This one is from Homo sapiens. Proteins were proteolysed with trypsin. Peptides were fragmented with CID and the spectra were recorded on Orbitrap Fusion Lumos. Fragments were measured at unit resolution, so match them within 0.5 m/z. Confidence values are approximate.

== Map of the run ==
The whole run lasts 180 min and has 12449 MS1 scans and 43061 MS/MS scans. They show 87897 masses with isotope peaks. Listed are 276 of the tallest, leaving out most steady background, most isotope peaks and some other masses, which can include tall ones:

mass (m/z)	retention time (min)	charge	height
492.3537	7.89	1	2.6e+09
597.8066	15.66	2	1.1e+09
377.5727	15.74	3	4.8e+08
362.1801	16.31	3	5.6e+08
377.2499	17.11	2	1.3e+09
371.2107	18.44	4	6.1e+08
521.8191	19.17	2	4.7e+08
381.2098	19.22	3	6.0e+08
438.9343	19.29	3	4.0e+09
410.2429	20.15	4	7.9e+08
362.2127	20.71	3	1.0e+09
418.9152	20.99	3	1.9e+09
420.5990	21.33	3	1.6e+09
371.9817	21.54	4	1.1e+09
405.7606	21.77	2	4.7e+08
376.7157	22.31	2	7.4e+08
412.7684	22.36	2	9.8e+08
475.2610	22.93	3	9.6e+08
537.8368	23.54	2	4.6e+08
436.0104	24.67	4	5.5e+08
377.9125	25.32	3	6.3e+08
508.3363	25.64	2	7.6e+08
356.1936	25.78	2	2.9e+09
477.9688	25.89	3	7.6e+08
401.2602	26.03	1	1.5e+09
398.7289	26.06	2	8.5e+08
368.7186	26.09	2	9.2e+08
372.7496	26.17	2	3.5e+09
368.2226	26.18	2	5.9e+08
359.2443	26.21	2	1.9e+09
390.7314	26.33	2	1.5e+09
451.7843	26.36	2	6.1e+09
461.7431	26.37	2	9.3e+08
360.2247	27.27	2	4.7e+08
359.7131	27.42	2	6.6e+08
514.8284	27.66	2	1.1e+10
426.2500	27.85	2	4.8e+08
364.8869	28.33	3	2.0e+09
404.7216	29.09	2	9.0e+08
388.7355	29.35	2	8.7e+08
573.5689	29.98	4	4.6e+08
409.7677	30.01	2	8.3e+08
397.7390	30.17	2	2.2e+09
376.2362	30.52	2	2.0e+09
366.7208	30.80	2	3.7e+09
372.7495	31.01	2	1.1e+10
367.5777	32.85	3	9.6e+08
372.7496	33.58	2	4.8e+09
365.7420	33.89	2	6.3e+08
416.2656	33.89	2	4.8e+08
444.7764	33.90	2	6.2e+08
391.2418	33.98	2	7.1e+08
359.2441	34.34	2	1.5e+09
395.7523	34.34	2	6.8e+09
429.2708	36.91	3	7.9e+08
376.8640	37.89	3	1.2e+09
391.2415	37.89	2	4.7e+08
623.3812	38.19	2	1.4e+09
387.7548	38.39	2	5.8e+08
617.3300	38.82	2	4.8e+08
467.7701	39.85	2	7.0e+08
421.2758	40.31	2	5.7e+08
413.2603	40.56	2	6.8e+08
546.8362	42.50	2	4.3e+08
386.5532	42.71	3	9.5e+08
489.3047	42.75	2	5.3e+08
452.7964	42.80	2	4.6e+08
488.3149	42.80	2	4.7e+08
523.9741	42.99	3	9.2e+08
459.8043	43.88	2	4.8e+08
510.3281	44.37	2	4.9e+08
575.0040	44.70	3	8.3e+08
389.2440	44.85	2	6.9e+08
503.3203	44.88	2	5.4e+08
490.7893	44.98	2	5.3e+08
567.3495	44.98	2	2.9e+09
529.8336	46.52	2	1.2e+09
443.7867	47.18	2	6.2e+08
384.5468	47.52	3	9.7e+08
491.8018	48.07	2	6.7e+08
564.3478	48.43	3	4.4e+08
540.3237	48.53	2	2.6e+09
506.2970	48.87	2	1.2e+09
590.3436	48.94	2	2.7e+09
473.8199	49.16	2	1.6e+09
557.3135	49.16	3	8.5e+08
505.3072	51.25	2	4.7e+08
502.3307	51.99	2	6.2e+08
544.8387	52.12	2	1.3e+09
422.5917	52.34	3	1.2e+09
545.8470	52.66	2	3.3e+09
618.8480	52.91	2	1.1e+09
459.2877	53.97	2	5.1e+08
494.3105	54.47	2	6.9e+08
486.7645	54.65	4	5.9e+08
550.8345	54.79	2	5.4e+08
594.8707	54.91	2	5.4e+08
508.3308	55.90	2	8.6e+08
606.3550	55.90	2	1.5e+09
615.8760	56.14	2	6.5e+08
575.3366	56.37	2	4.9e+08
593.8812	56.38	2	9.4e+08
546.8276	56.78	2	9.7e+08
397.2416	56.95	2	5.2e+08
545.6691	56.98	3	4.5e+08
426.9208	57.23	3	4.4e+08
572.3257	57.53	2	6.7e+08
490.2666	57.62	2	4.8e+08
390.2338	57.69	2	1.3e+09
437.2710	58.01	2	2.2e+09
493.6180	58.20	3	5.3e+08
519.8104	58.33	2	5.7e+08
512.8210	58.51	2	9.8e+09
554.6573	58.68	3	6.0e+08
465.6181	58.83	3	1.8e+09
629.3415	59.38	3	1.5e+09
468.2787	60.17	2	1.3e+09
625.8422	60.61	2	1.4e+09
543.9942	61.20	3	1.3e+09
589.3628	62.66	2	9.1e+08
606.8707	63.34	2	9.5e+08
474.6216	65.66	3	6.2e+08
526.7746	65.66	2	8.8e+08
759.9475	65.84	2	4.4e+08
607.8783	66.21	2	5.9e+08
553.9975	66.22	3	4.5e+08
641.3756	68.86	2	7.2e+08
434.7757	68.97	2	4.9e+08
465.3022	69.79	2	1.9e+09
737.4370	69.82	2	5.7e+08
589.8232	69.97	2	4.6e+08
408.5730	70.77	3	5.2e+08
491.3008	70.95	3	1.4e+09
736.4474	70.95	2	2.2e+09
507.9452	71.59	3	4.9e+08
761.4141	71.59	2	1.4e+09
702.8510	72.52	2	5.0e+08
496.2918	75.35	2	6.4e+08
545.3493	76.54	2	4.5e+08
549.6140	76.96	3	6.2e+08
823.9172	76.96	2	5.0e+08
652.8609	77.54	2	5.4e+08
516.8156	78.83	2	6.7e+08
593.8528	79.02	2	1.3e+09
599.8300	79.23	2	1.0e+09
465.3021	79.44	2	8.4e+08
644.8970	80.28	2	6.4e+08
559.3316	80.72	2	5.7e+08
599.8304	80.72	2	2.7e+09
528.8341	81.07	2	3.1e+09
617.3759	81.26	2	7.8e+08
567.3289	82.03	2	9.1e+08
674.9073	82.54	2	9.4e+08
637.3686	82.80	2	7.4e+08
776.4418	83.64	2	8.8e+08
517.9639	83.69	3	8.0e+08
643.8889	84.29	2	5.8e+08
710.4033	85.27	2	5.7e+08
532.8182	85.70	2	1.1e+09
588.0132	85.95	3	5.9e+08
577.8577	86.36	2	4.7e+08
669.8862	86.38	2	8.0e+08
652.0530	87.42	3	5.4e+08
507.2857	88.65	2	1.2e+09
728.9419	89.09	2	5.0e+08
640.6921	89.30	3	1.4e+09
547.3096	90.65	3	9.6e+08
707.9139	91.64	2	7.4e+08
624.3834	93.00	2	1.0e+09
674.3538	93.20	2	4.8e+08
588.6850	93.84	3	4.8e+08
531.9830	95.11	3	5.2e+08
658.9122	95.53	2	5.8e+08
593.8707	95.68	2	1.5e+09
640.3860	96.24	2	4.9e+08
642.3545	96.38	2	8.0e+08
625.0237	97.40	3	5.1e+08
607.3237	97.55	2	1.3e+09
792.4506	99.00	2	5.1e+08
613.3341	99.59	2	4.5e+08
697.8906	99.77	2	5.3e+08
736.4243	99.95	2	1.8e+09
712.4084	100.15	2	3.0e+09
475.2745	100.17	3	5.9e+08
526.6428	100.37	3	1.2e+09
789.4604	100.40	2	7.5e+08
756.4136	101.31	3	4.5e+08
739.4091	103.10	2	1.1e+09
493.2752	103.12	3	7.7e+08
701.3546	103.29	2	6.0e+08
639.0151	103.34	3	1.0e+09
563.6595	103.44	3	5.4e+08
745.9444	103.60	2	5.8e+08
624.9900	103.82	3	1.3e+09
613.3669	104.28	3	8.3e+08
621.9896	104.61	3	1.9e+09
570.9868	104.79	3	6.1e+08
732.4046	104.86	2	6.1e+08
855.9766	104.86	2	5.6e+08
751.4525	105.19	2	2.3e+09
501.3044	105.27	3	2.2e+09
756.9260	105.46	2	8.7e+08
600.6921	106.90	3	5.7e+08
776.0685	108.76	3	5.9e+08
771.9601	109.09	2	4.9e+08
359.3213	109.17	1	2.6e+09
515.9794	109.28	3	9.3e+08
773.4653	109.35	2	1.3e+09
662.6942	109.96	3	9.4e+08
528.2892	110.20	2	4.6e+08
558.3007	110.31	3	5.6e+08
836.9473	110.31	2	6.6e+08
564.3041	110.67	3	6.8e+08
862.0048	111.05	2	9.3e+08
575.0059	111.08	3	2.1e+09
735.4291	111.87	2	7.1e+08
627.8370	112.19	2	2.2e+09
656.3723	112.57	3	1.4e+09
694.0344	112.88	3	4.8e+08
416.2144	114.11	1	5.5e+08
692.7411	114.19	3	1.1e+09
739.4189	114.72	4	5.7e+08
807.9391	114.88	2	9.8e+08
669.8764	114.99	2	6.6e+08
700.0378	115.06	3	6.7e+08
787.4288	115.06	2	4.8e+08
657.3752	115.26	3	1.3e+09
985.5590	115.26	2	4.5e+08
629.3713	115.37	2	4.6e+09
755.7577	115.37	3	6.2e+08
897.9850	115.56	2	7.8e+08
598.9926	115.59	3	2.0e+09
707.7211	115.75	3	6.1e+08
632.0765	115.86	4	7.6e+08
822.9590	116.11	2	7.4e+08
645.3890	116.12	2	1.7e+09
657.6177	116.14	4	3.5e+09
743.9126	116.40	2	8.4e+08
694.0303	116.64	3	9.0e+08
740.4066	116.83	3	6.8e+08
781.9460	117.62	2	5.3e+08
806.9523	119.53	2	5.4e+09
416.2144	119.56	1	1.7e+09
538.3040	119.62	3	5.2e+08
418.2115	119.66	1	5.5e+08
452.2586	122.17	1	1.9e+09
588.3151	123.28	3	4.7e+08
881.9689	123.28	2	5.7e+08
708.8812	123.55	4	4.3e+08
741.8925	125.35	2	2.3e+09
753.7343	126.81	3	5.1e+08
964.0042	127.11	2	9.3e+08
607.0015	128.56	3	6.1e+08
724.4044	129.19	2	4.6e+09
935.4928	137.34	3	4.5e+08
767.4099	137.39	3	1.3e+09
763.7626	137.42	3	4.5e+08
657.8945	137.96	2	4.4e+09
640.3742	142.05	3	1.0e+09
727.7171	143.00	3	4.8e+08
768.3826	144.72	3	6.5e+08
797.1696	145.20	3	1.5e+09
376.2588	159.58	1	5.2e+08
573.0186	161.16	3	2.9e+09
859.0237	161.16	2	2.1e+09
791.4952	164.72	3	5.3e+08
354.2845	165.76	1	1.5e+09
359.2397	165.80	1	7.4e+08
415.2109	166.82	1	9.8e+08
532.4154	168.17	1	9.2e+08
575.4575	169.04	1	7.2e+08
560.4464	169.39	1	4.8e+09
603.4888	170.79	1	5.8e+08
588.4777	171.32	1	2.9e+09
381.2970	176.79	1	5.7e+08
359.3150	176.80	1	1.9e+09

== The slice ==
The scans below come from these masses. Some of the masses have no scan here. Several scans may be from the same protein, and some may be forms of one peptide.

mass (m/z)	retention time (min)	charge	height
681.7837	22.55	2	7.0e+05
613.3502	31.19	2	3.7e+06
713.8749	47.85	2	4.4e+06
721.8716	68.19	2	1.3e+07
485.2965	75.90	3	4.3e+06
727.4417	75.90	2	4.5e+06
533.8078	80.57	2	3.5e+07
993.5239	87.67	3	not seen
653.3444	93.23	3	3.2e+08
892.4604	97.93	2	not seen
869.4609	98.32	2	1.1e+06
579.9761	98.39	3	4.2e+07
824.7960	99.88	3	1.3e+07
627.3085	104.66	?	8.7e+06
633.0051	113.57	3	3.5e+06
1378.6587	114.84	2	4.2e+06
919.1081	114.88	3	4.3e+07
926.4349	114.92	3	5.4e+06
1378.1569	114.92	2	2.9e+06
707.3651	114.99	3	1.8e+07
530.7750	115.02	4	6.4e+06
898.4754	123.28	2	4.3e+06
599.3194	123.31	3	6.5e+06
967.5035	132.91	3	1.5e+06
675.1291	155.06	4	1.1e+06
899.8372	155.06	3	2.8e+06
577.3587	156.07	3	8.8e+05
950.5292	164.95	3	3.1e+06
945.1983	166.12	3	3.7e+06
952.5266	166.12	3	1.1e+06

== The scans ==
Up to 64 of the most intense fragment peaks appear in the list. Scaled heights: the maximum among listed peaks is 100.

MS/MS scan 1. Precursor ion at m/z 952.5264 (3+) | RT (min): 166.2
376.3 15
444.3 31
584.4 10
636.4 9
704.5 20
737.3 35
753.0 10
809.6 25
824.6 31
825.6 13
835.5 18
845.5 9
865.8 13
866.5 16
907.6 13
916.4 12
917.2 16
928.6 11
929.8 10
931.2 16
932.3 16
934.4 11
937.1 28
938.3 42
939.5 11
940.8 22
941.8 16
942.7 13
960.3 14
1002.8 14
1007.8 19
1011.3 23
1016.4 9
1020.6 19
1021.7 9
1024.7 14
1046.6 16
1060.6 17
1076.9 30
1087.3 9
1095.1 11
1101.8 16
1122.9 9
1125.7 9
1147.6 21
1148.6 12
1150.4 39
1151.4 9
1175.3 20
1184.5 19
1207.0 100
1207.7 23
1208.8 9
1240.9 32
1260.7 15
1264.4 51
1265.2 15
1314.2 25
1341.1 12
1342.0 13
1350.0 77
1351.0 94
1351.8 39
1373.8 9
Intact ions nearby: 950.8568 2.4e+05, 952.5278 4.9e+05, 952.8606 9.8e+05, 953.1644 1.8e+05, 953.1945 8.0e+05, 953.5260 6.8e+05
Ions assigned:
376.3  y1
636.4  y3
824.6  y5
1024.7  y7
1125.7  y8
1011.3  y16++
1076.9  y17++
1150.4  y18++
1207.0  y19++
1264.4  y20++
444.3  b2
704.5  b4
835.5  b5
1020.6  b7
753.0  b11++
809.6  b12++
960.3  b15++
1184.5  b19++
1240.9  b20++
907.6  b14-H2O++
1101.8  b18-H2O++
1175.3  b19-H2O++
825.6  y5 M+1
1021.7  b7 M+1
Best candidate: (tmt)-VDLFMGQFSEVLLTSISTFIK(tmt) plus a sodium ion in place of a proton (+21.982 Da), site not determined [probable, 90%]

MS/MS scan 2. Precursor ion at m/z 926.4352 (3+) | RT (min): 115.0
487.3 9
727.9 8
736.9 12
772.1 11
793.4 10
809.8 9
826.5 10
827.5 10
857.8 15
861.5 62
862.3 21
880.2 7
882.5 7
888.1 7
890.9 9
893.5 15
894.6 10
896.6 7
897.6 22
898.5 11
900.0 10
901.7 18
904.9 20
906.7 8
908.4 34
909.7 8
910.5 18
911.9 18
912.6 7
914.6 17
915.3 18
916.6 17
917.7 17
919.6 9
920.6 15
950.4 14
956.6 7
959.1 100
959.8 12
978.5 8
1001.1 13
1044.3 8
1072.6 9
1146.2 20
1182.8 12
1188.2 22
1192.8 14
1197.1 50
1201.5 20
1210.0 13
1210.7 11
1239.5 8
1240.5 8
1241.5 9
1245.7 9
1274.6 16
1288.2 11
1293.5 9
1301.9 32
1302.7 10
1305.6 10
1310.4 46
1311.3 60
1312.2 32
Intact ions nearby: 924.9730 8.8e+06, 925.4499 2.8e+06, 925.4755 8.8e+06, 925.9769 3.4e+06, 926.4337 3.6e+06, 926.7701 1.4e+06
Ions assigned:
861.5  y8
1044.3  y20++
1072.6  y21++
1146.2  y22++
1210.0  y23++
487.3  b2
919.6  b6
959.1  b16++
1197.1  b21++
1245.7  b22++
1301.9  b23++
1239.5  y12-NH3
1188.2  b21-H2O++
920.6  precursor-H2O+++
862.3  y8 M+1
Best candidate: (tmt)-EQFGNNPFSSLAGNSDSSSSQPLR, carrying a sodium ion in place of a proton (+21.982 Da) at an undetermined site [uncertain, 40%]

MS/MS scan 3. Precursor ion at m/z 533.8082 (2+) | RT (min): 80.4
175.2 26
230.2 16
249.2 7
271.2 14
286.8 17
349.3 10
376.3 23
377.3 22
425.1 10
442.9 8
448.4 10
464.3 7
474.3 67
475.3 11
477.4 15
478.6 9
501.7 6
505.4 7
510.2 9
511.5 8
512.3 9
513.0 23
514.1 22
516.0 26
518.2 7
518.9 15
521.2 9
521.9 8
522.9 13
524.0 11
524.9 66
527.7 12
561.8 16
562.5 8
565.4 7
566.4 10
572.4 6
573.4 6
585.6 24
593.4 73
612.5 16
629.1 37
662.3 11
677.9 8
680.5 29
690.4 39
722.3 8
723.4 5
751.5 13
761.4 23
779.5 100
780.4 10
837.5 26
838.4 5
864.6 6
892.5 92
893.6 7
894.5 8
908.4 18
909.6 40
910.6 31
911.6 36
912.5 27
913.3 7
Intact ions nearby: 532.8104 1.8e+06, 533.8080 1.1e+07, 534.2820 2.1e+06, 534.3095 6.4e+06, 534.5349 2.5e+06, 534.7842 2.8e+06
Ions assigned:
175.2  y1
474.3  y4
690.4  y6
377.3  b1
464.3  b2
593.4  b3
680.5  b4
779.5  b5
892.5  b6
271.2  y2-NH3
662.3  b4-H2O
761.4  b5-H2O
349.3  a1
565.4  a3
864.6  a6
524.9  precursor-H2O++
475.3  y4 M+1
780.4  b5 M+1
893.6  b6 M+1
Best candidate: (tmt)-FSESVLR [secure, 99%]

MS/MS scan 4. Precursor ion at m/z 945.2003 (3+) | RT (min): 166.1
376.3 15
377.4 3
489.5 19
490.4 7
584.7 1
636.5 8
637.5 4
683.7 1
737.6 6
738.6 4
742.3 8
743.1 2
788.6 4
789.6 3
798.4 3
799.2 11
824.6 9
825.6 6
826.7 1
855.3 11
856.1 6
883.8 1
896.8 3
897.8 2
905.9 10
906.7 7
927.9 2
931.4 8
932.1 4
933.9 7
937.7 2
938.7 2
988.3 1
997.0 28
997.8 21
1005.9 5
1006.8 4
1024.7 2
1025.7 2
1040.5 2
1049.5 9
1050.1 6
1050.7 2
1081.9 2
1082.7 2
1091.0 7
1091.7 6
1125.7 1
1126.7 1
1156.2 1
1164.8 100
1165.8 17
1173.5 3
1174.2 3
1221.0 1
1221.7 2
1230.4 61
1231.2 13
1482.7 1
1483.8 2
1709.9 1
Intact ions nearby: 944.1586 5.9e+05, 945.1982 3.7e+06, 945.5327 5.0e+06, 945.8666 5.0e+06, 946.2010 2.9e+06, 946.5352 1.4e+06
Relative to scan 1, this peptide measures about 21.98 Da lighter. Recurring here: that scan's y1, y3, y5, y7 and y8. Moved by the same mass, divided by the ion's charge: that scan's b11++ to 742.3, b12++ to 798.4, b19++ to 1173.5.
Ions assigned:
376.3  y1
489.5  y2
636.5  y3
737.6  y4
824.6  y5
937.7  y6
1024.7  y7
1125.7  y8
742.3  b11++
798.4  b12++
855.3  b13++
905.9  b14++
1005.9  b16++
1049.5  b17++
1173.5  b19++
997.0  b16-H2O++ or b16-NH3++
377.4  y1 M+1
490.4  y2 M+1
637.5  y3 M+1
825.6  y5 M+1
938.7  y6 M+1
Best candidate: (tmt)-VDLFMGQFSEVLLTSISTFIK(tmt) [probable, 90%]

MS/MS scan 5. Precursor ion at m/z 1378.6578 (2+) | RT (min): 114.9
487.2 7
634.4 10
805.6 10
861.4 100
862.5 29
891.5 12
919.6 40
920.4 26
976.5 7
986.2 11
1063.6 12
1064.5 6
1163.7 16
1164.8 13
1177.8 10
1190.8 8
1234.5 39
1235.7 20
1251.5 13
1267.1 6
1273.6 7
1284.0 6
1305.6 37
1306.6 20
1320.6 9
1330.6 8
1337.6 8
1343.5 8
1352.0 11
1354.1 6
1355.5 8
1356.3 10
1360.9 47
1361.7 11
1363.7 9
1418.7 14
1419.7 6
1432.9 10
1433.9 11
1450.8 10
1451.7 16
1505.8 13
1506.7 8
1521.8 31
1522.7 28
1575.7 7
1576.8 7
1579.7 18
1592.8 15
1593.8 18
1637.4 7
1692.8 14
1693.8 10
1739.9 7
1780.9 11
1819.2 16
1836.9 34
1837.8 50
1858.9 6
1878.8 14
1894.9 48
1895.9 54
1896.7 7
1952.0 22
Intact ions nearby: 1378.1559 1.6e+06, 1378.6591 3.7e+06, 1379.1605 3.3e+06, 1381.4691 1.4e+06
Ions assigned:
861.4  y8
976.5  y9
1063.6  y10
1177.8  y11
1234.5  y12
1305.6  y13
1418.7  y14
1505.8  y15
1592.8  y16
1739.9  y17
1836.9  y18
487.2  b2
634.4  b3
805.6  b5
919.6  b6
1163.7  b8
1337.6  b10
1450.8  b11
1521.8  b12
1692.8  b14
1894.9  b16
1575.7  y16-NH3
1320.6  b10-NH3
891.5  a6
862.5  y8 M+1
920.4  b6 M+1
1064.5  y10 M+1
1164.8  b8 M+1
1235.7  y12 M+1
1306.6  y13 M+1
1419.7  y14 M+1
1506.7  y15 M+1
1522.7  b12 M+1
1576.8  y16-NH3 M+1
1593.8  y16 M+1
1693.8  b14 M+1
1895.9  b16 M+1
Best candidate: (tmt)-EQFGNNPFSSLAGNSDSSSSQPLR as its M+1 isotope [uncertain, 60%]; (tmt)-EQFGNN(deam)PFSSLAGNSDSSSSQPLR [outside chance, 30%]

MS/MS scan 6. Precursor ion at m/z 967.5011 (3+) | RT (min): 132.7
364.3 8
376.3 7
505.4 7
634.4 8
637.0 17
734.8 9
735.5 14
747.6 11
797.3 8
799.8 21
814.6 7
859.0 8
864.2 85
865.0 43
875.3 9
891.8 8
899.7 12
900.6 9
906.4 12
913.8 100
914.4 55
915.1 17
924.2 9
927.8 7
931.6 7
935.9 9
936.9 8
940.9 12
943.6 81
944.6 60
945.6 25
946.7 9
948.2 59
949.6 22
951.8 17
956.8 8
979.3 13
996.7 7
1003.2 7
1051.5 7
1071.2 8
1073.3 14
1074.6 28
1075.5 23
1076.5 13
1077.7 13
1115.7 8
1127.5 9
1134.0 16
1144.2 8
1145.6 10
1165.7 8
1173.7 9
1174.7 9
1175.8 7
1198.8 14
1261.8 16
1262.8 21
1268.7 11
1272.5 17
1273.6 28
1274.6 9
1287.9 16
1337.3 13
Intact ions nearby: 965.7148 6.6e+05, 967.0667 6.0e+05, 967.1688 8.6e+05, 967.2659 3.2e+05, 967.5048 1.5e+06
Ions assigned:
376.3  y1
505.4  y2
634.4  y3
747.6  y4
943.6  y6
1074.6  y7
1173.7  y8
814.6  y12++
1273.6  b8
735.5  b10++
799.8  b11++
864.2  b12++
913.8  b13++
1134.0  b17++
1198.8  b18++
944.6  y6 M+1
1075.5  y7 M+1
1174.7  y8 M+1
1274.6  b8 M+1
Best candidate: (tmt)-VWAHYEEQ(deam)PVEEVMPVLEEK(tmt) [uncertain, 60%]; (tmt)-VWAHYEEQPVEEVMPVLEEK(tmt) as its M+1 isotope [outside chance, 20%]

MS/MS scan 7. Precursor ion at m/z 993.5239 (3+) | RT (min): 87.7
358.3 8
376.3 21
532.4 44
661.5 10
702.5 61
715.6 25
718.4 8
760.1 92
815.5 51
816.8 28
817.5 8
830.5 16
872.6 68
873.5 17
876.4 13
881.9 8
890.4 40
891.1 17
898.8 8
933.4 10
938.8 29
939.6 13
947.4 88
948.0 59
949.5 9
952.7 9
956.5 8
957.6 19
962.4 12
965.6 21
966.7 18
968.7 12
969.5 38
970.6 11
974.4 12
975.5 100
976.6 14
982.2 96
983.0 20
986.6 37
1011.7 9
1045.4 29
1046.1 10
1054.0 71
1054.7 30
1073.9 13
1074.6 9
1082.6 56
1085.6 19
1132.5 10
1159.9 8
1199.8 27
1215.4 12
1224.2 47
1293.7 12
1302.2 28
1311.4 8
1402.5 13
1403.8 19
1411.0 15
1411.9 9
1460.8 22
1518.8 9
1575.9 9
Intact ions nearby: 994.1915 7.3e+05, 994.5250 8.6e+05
Ions assigned:
376.3  y1
532.4  y3
661.5  y4
718.4  y5
815.5  y6
872.6  y7
986.6  y8
1085.6  y9
1199.8  y10
1460.8  y12
1575.9  y13
1132.5  y19++
1311.4  y20++
715.6  b2
1011.7  b5
1403.8  b8
702.5  b8++
1518.8  b9
760.1  b9++
816.8  b10++
890.4  b11++
947.4  b12++
1054.0  b14++
1082.6  b15++
1159.9  b17++
1224.2  b18++
968.7  y8-H2O
975.5  y16-H2O++
1302.2  b20++ or y20-H2O++
873.5  y7 M+1
Best candidate: (tmt)-QK(tmt)PAQNYDDNFNVNGPGEGVK(tmt) [secure, 99%]

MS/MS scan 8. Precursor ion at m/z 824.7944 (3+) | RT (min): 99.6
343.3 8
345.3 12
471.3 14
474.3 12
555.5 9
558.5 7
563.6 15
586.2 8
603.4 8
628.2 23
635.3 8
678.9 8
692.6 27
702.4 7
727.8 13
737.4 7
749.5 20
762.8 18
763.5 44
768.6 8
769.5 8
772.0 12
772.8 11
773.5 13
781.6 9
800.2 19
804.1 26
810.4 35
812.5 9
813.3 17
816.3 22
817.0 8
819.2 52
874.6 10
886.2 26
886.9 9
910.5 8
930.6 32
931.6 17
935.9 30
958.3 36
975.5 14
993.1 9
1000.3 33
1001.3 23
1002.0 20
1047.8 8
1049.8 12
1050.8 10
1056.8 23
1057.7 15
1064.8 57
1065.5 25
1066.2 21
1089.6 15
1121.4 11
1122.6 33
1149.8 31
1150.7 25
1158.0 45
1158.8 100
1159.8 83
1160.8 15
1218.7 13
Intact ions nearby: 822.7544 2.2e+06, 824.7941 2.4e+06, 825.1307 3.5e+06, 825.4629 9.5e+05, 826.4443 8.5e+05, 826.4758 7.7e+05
Ions assigned:
345.3  y3
474.3  y4
603.4  y5
702.4  y6
773.5  y7
874.6  y8
975.5  y9
1089.6  y10
1218.7  y11
958.3  y15++
1065.5  y17++
343.3  b1
471.3  b2
558.5  b3
768.6  b5
563.6  b6++
628.2  b7++
692.6  b8++
749.5  b9++
800.2  b10++
886.2  b12++
935.9  b13++
1000.3  b14++
1064.8  b15++
1121.4  b16++
1149.8  b17++
819.2  precursor-H2O+++
Best candidate: (tmt)-LQSPIK(tmt)EENTTAVEEIGR [secure, 99%]

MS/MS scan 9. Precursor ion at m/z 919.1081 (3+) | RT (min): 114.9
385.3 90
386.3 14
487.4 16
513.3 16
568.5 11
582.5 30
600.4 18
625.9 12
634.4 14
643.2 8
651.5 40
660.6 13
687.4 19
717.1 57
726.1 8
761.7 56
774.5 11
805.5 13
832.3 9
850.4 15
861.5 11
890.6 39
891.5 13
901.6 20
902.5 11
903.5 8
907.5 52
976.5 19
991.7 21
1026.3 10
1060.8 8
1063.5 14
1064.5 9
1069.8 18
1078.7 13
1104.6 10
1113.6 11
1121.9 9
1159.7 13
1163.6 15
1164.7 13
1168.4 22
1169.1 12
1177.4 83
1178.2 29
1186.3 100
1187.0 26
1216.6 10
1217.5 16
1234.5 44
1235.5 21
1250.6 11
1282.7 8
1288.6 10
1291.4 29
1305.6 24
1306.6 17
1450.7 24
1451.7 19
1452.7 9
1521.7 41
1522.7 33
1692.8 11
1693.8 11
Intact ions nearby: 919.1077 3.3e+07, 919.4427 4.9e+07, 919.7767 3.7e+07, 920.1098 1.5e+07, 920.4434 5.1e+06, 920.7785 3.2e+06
Ions assigned:
385.3  y3
513.3  y4
600.4  y5
687.4  y6
774.5  y7
861.5  y8
976.5  y9
1063.5  y10
1305.6  y13
487.4  b2
634.4  b3
805.5  b5
1163.6  b8
582.5  b8++
1250.6  b9
625.9  b9++
1450.7  b11
1521.7  b12
761.7  b12++
1692.8  b14
890.6  b15++
991.7  b17++
1078.7  b19++
1121.9  b20++
1186.3  b21++
1291.4  b23++
1216.6  y12-H2O
1217.5  y12-NH3
1177.4  y11 or b21-H2O++
1234.5  y12 or b22++
386.3  y3 M+1
1064.5  y10 M+1
1164.7  b8 M+1
1306.6  y13 M+1
1451.7  b11 M+1
1522.7  b12 M+1
1693.8  b14 M+1
Best candidate: (tmt)-EQFGNNPFSSLAGNSDSSSSQPLR [secure, 99%]

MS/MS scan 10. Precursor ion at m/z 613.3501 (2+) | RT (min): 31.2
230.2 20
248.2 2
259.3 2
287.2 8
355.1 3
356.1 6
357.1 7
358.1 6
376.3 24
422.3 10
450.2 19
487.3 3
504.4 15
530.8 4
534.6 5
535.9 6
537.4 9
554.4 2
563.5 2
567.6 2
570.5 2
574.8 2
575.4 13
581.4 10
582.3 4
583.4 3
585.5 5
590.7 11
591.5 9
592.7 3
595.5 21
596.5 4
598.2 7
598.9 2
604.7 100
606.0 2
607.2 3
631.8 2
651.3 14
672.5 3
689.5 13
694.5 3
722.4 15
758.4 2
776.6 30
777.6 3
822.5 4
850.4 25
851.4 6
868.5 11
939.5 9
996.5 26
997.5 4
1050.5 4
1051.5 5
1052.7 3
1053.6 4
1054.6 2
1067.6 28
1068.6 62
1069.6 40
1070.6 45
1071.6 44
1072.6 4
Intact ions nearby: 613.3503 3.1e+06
Ions assigned:
376.3  y1
504.4  y2
575.4  y3
689.5  y4
776.6  y5
939.5  y6
287.2  b1
450.2  b2
537.4  b3
651.3  b4
722.4  b5
850.4  b6
487.3  y2-NH3
672.5  y4-NH3
758.4  y5-H2O
259.3  a1
422.3  a2
822.5  a6
604.7  precursor-H2O++
777.6  y5 M+1
851.4  b6 M+1
Best candidate: (tmt)-GYSNAQK(tmt) [secure, 99%]

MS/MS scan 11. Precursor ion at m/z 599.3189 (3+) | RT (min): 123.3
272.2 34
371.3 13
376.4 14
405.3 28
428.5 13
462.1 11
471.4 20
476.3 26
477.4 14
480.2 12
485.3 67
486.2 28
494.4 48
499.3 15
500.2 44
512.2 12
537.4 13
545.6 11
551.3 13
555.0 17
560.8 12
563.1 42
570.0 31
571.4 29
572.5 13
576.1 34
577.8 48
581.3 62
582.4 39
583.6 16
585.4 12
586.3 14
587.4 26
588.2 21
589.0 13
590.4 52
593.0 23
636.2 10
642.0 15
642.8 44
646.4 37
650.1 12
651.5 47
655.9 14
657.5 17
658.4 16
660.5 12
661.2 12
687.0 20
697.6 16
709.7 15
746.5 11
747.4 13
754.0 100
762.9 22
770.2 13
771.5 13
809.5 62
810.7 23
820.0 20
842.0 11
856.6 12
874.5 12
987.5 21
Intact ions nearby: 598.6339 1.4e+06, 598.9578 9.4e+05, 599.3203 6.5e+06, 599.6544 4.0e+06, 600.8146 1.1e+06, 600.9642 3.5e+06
Ions assigned:
272.2  y2
646.4  y5
809.5  y6
405.3  y6++
462.1  y7++
512.2  y8++
570.0  y9++
874.5  b6
987.5  b7
494.4  b7++
576.1  b8++
655.9  b9++
762.9  b11++
485.3  b7-H2O++
754.0  b11-H2O++
Best candidate: (tmt)-VSELDTIYC(cam)TLPR [secure, 99%]

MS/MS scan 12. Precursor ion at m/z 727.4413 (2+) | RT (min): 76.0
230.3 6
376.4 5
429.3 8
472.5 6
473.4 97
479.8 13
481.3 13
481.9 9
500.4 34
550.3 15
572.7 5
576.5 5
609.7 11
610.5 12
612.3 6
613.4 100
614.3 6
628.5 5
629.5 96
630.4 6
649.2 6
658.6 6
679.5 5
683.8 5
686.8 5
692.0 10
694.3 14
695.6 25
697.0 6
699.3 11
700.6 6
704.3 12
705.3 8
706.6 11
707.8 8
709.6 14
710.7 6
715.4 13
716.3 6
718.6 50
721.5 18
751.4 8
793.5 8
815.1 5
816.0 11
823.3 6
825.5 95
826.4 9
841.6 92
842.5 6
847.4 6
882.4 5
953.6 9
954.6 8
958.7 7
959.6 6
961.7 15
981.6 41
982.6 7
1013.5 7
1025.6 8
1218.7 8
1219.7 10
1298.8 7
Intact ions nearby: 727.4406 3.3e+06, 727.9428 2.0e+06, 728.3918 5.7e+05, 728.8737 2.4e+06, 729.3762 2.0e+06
Ions assigned:
376.4  y1
473.4  y2
629.5  y4
841.6  y6
1025.6  y8
429.3  b2
500.4  b3
613.4  b4
825.5  b6
882.4  b7
981.6  b8
953.6  a8
718.6  precursor-H2O++
614.3  b4 M+1
630.4  y4 M+1
826.4  b6 M+1
842.5  y6 M+1
982.6  b8 M+1
Best candidate: (tmt)-AQALPN(deam)GVPK(tmt) [secure, 99%]

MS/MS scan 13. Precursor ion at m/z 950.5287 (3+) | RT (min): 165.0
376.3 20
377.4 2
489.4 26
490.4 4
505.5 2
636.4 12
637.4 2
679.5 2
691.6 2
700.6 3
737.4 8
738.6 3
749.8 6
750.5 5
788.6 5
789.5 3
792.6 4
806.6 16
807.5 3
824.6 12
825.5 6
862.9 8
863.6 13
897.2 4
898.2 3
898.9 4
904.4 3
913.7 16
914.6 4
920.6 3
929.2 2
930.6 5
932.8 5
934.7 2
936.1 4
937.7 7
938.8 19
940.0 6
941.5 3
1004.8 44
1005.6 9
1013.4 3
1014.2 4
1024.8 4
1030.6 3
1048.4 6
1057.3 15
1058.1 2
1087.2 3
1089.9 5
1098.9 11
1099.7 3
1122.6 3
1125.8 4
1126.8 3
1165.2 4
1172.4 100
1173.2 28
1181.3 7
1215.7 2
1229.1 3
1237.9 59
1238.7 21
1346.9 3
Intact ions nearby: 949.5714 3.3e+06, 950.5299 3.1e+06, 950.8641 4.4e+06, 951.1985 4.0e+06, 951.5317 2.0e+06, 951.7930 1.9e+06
Relative to scan 4, this peptide measures about 15.99 Da heavier. Shared peaks include scan 4's y1, y2, y3, y4, y5, y6, y7 and y8. Moved by the same mass, divided by the ion's charge: that scan's b12++ to 806.6, b13++ to 862.9, b14++ to 913.7, b17++ to 1057.3.
Ions assigned:
376.3  y1
489.4  y2
636.4  y3
737.4  y4
824.6  y5
937.7  y6
1024.8  y7
1125.8  y8
1238.7  y9
806.6  b12++
862.9  b13++
913.7  b14++
1057.3  b17++
1237.9  b20++
920.6  y6-NH3
1004.8  b16-H2O++
1098.9  b18-H2O++
1172.4  b19-H2O++
377.4  y1 M+1
490.4  y2 M+1
637.4  y3 M+1
738.6  y4 M+1
825.5  y5 M+1
1126.8  y8 M+1
Best candidate: (tmt)-VDLFM(ox)GQFSEVLLTSISTFIK(tmt) [probable, 90%]

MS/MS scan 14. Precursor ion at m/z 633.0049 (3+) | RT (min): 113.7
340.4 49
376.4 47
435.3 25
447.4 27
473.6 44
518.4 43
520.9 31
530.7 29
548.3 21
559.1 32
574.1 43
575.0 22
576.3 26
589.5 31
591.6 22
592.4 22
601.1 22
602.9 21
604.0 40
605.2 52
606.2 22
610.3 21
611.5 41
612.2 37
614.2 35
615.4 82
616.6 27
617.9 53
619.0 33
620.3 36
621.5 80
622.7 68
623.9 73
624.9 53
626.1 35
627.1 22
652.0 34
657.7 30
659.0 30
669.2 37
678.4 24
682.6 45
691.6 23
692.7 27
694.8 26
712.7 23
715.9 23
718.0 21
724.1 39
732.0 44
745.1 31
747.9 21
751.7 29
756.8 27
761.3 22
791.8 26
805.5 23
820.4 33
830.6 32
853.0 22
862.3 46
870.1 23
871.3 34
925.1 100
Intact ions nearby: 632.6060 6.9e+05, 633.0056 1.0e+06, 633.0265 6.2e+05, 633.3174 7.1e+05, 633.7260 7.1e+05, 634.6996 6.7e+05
Ions assigned:
435.3  y3
604.0  y11++
761.3  y14++
592.4  b3
820.4  b5
518.4  b8++
682.6  b11++
732.0  b12++
805.5  b13++
615.4  y5-H2O
853.0  b14-H2O++
862.3  b14++ or y7
Best candidate: (tmt)-FQSVESGAN(deam)NVVFIR [outside chance, 30%]; (tmt)-FQSVESGANN(deam)VVFIR [outside chance, 20%]

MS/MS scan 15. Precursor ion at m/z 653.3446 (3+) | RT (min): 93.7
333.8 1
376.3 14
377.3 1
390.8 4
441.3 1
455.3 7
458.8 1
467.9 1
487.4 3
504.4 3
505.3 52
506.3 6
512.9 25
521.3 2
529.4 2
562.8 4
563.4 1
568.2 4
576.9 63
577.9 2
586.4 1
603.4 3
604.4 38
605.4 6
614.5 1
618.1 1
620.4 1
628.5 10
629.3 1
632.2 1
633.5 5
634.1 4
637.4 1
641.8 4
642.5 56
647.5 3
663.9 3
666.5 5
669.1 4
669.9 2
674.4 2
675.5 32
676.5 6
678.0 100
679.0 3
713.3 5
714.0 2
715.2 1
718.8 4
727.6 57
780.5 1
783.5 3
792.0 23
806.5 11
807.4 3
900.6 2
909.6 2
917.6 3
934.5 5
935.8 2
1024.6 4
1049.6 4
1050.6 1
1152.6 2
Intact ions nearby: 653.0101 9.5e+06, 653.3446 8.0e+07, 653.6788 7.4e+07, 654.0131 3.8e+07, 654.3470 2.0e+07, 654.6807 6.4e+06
Ions assigned:
376.3  y1
505.3  y2
604.4  y3
675.5  y4
806.5  y5
934.5  y6
1049.6  y7
666.5  b3
390.8  b4++
455.3  b5++
1024.6  b6
512.9  b6++
1152.6  b7
576.9  b7++
642.5  b8++
678.0  b9++
727.6  b10++
792.0  b11++
487.4  y2-H2O
917.6  y6-NH3
377.3  y1 M+1
506.3  y2 M+1
605.4  y3 M+1
676.5  y4 M+1
807.4  y5 M+1
1050.6  y7 M+1
Best candidate: (tmt)-WLHNEDQMAVEK(tmt) [secure, 99%]

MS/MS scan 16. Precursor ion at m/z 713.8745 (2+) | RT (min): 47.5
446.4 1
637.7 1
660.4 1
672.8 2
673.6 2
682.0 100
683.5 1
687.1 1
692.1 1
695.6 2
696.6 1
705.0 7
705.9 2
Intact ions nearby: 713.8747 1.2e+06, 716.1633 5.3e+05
Ions assigned:
705.0  precursor-H2O++
Best candidate: (tmt)-SEMNVNM(ox)K(tmt) [favoured, 70%]; (tmt)-SEM(ox)NVNMK(tmt) [outside chance, 20%]

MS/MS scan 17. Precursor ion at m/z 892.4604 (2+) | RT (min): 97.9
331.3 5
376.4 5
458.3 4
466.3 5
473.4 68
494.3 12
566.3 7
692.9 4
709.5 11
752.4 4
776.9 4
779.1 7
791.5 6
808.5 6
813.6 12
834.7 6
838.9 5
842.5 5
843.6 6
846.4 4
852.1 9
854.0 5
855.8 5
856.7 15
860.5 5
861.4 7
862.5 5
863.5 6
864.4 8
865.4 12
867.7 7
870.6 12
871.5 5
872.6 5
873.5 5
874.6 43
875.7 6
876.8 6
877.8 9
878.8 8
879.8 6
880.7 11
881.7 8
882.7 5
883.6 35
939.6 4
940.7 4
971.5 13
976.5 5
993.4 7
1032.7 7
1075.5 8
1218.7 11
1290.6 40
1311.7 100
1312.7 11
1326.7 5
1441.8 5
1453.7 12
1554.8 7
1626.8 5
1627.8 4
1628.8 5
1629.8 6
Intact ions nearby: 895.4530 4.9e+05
Ions assigned:
566.3  y4
752.4  y6
993.4  y8
1290.6  y11
1453.7  y12
331.3  b1
494.3  b2
791.5  b5
1032.7  b7
1218.7  b9
863.5  y7-NH3
976.5  y8-NH3
466.3  a2
883.6  precursor-H2O++
Best candidate: (tmt)-TYPSLLQGEYNNR [secure, 99%]

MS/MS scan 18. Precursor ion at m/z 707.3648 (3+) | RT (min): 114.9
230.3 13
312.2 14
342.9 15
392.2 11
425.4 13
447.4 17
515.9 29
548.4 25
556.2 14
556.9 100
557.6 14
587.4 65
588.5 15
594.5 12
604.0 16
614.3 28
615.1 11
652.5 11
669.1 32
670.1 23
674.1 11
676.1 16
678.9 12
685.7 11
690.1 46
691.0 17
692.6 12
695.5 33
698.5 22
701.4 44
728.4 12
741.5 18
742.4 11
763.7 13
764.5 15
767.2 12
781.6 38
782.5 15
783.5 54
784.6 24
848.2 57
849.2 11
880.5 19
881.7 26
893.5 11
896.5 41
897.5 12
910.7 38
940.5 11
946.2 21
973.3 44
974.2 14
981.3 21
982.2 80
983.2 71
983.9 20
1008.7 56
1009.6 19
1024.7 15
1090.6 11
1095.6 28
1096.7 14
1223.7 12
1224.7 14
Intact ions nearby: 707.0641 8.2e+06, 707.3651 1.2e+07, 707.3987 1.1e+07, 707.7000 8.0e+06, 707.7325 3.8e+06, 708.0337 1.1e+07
Ions assigned:
594.5  y3
741.5  y4
556.9  y7++
614.3  y8++
678.9  y9++
728.4  y10++
910.7  y13++
764.5  b5
893.5  b6
1008.7  b7
690.1  b10++
763.7  b11++
447.4  y2 or b6++
701.4  precursor-H2O+++
742.4  y4 M+1
1009.6  b7 M+1
Best candidate: (tmt)-AHQVVEDGYEFFAK(tmt) plus a sodium ion in place of a proton (+21.982 Da), site not determined [probable, 90%]

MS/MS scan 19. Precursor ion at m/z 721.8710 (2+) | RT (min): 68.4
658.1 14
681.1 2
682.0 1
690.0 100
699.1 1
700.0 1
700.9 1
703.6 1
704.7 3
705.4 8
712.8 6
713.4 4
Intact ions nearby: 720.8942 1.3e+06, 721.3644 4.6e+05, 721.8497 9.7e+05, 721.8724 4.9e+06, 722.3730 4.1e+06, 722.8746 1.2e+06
Ions assigned:
712.8  precursor-H2O++
Best candidate: (tmt)-SEM(ox)NVNM(ox)K(tmt) [uncertain, 60%]

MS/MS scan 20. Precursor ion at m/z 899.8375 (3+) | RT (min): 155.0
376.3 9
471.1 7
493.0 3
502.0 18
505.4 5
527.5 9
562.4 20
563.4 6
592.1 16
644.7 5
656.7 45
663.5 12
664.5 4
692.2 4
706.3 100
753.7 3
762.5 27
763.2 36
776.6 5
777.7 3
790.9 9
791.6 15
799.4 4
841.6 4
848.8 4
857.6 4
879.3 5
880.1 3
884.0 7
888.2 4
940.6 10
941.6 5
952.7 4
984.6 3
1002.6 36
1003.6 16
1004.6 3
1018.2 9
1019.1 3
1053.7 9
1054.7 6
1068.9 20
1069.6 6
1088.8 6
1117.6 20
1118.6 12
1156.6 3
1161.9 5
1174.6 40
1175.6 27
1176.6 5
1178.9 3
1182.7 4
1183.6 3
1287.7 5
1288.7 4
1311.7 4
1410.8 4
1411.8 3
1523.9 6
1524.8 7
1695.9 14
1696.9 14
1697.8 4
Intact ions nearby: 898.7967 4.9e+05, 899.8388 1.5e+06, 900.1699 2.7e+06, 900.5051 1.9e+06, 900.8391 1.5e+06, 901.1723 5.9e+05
Ions assigned:
376.3  y1
505.4  y2
562.4  y3
663.5  y4
776.6  y5
1002.6  y7
502.0  y7++
1117.6  y8
1174.6  y9
1287.7  y10
644.7  y10++
841.6  b5
940.6  b6
1053.7  b7
527.5  b7++
1182.7  b8
592.1  b8++
1311.7  b9
656.7  b9++
1410.8  b10
706.3  b10++
1523.9  b11
762.5  b11++
790.9  b12++
1695.9  b13
848.8  b13++
1018.2  b16++
1068.9  b17++
1161.9  b19++
1156.6  y9-H2O
952.7  b15-H2O++
563.4  y3 M+1
664.5  y4 M+1
777.7  y5 M+1
941.6  b6 M+1
1003.6  y7 M+1
1054.7  b7 M+1
1118.6  y8 M+1
1175.6  y9 M+1
1183.6  b8 M+1
1288.7  y10 M+1
1411.8  b10 M+1
1524.8  b11 M+1
1696.9  b13 M+1
Best candidate: (tmt)-LQELQVLEEVLGDPELTGEK(tmt) [secure, 99%]

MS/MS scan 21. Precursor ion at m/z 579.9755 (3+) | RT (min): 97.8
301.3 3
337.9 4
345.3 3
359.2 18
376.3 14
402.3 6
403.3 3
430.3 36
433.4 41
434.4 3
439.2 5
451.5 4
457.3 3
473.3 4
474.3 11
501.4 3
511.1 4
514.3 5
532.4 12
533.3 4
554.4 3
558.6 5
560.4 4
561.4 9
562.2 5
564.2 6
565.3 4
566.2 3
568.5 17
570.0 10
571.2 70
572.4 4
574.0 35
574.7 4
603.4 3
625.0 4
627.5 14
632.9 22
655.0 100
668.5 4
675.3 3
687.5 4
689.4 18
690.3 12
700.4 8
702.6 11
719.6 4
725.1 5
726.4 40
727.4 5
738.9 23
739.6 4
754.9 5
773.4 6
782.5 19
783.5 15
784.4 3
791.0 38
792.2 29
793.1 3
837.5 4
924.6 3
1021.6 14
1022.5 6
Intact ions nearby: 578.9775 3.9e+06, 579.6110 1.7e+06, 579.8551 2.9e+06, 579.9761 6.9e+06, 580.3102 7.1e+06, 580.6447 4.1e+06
Ions assigned:
474.3  y4
603.4  y5
837.5  y7
924.6  y8
1021.6  y9
655.0  y11++
719.6  y12++
301.3  b1
430.3  b2
561.4  b3
359.2  b4++
568.5  b8++
632.9  b9++
738.9  b11++
782.5  b12++
457.3  y4-NH3
700.4  b4-NH3
402.3  a2
689.4  b10++ or a4
574.0  precursor-H2O+++
1022.5  y9 M+1
Best candidate: (tmt)-AEMRPSFSELVSR [secure, 99%]

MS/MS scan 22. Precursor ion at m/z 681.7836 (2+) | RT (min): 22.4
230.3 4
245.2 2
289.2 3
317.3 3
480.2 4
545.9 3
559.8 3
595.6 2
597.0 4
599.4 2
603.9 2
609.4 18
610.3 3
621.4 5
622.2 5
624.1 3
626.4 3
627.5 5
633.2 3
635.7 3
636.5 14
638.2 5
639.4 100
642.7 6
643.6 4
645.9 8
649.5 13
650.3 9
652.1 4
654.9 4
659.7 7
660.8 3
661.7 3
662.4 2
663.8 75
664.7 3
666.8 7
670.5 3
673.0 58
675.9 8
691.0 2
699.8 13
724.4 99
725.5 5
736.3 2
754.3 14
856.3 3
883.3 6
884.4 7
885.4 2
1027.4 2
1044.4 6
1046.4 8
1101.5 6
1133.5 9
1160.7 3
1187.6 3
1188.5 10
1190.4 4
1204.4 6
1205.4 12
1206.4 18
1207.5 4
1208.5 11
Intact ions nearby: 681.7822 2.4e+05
Ions assigned:
639.4  y5
754.3  y6
883.3  y7
1046.4  y8
317.3  b1
609.4  b3
724.4  b4
884.4  b5
1044.4  b6
1101.5  b7
1188.5  b8
245.2  y2-NH3
622.2  y5-NH3
736.3  y6-H2O
289.2  a1
673.0  precursor-H2O++
610.3  b3 M+1
725.5  b4 M+1
885.4  b5 M+1
Best candidate: (tmt)-SYEDC(cam)C(cam)GSR [secure, 99%]

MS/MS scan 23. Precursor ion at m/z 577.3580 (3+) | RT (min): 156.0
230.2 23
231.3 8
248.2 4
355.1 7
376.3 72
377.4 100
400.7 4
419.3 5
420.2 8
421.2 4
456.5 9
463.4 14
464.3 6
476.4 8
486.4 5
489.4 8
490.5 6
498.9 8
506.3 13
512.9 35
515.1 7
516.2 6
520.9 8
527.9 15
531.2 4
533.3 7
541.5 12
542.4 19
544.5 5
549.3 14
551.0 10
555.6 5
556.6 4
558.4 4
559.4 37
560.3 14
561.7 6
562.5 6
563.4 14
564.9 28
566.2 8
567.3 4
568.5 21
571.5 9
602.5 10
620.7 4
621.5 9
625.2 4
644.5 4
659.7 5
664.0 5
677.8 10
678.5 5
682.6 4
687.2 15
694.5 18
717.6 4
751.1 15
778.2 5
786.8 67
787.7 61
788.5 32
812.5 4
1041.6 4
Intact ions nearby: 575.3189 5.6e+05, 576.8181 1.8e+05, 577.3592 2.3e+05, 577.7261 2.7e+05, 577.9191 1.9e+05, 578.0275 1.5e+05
Ions assigned:
376.3  y1
602.5  y3
377.4  y4++
694.5  y10++
564.9  b8++
677.8  b10++
Best candidate: (tmt)-LFVLFGAEILK(tmt) with a sodium ion in place of a proton (+21.982 Da); the site is not settled [favoured, 70%]

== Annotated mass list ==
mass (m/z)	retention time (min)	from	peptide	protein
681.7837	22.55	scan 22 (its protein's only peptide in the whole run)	(tmt)-SYEDC(cam)C(cam)GSR	VOPP1 (rests on one peptide)
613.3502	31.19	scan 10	(tmt)-GYSNAQK(tmt)	UVRAG
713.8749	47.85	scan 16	(tmt)-SEMNVNM(ox)K(tmt) (site uncertain)	MET
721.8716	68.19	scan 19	(tmt)-SEM(ox)NVNM(ox)K(tmt) (uncertain)	MET, if the peptide is right
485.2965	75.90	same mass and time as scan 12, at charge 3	(tmt)-AQALPN(deam)GVPK(tmt)	UBE2O
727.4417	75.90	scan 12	(tmt)-AQALPN(deam)GVPK(tmt)	UBE2O
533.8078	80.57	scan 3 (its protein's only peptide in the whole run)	(tmt)-FSESVLR	CBX6 (rests on one peptide)
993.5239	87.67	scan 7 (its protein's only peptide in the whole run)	(tmt)-QK(tmt)PAQNYDDNFNVNGPGEGVK(tmt)	DNAJC21 (rests on one peptide)
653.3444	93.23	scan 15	(tmt)-WLHNEDQMAVEK(tmt)	TALDO1
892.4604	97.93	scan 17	(tmt)-TYPSLLQGEYNNR	CKAP2L
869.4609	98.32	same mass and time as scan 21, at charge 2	(tmt)-AEMRPSFSELVSR	MET
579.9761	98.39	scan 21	(tmt)-AEMRPSFSELVSR	MET
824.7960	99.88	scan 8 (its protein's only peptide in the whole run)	(tmt)-LQSPIK(tmt)EENTTAVEEIGR	MBIP (rests on one peptide)
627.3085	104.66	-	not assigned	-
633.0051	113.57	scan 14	(tmt)-FQSVESGAN(deam)NVVFIR (only a guess)	THUMPD1, if the peptide is right
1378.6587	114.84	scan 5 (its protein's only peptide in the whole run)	(tmt)-EQFGNNPFSSLAGNSDSSSSQPLR as its M+1 isotope (uncertain)	UBQLN4 (rests on one peptide)
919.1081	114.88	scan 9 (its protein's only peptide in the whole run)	(tmt)-EQFGNNPFSSLAGNSDSSSSQPLR	UBQLN4 (rests on one peptide)
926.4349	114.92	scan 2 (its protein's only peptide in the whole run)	(tmt)-EQFGNNPFSSLAGNSDSSSSQPLR with a sodium ion in place of a proton (+21.982 Da); the site is not settled (only a guess)	UBQLN4, if the peptide is right (rests on one peptide)
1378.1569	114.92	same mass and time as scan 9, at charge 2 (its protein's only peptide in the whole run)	(tmt)-EQFGNNPFSSLAGNSDSSSSQPLR	UBQLN4 (rests on one peptide)
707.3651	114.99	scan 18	(tmt)-AHQVVEDGYEFFAK(tmt) with a sodium ion in place of a proton (+21.982 Da); the site is not settled	PPP1CB (or a close relative)
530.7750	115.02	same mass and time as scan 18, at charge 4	(tmt)-AHQVVEDGYEFFAK(tmt) and a sodium ion in place of a proton (+21.982 Da), position not fixed by the fragments	PPP1CB (or a close relative)
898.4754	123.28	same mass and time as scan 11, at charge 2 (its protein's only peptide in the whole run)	(tmt)-VSELDTIYC(cam)TLPR	EXPH5 (rests on one peptide)
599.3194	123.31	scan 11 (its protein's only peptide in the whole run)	(tmt)-VSELDTIYC(cam)TLPR	EXPH5 (rests on one peptide)
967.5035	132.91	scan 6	(tmt)-VWAHYEEQ(deam)PVEEVMPVLEEK(tmt) (uncertain)	SND1, if the peptide is right
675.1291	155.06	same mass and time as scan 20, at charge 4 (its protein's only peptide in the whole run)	(tmt)-LQELQVLEEVLGDPELTGEK(tmt)	CNKSR1 (rests on one peptide)
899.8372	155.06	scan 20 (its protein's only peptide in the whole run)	(tmt)-LQELQVLEEVLGDPELTGEK(tmt)	CNKSR1 (rests on one peptide)
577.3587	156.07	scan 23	(tmt)-LFVLFGAEILK(tmt) with a sodium ion in place of a proton (+21.982 Da) (unlocalised) (uncertain)	TALDO1, if the peptide is right
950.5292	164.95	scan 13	(tmt)-VDLFM(ox)GQFSEVLLTSISTFIK(tmt)	MET
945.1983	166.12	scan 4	(tmt)-VDLFMGQFSEVLLTSISTFIK(tmt)	MET
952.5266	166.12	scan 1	(tmt)-VDLFMGQFSEVLLTSISTFIK(tmt) and a sodium ion in place of a proton (+21.982 Da), position not fixed by the fragments	MET

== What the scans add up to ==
- Scans 1, 4, 13, 16 and 21: 3 peptides of Hepatocyte growth factor receptor (MET, P08581). These scans cover residues 33-40, 427-447 and 1324-1336 of its 1390 residues. Scan 19 may belong here too.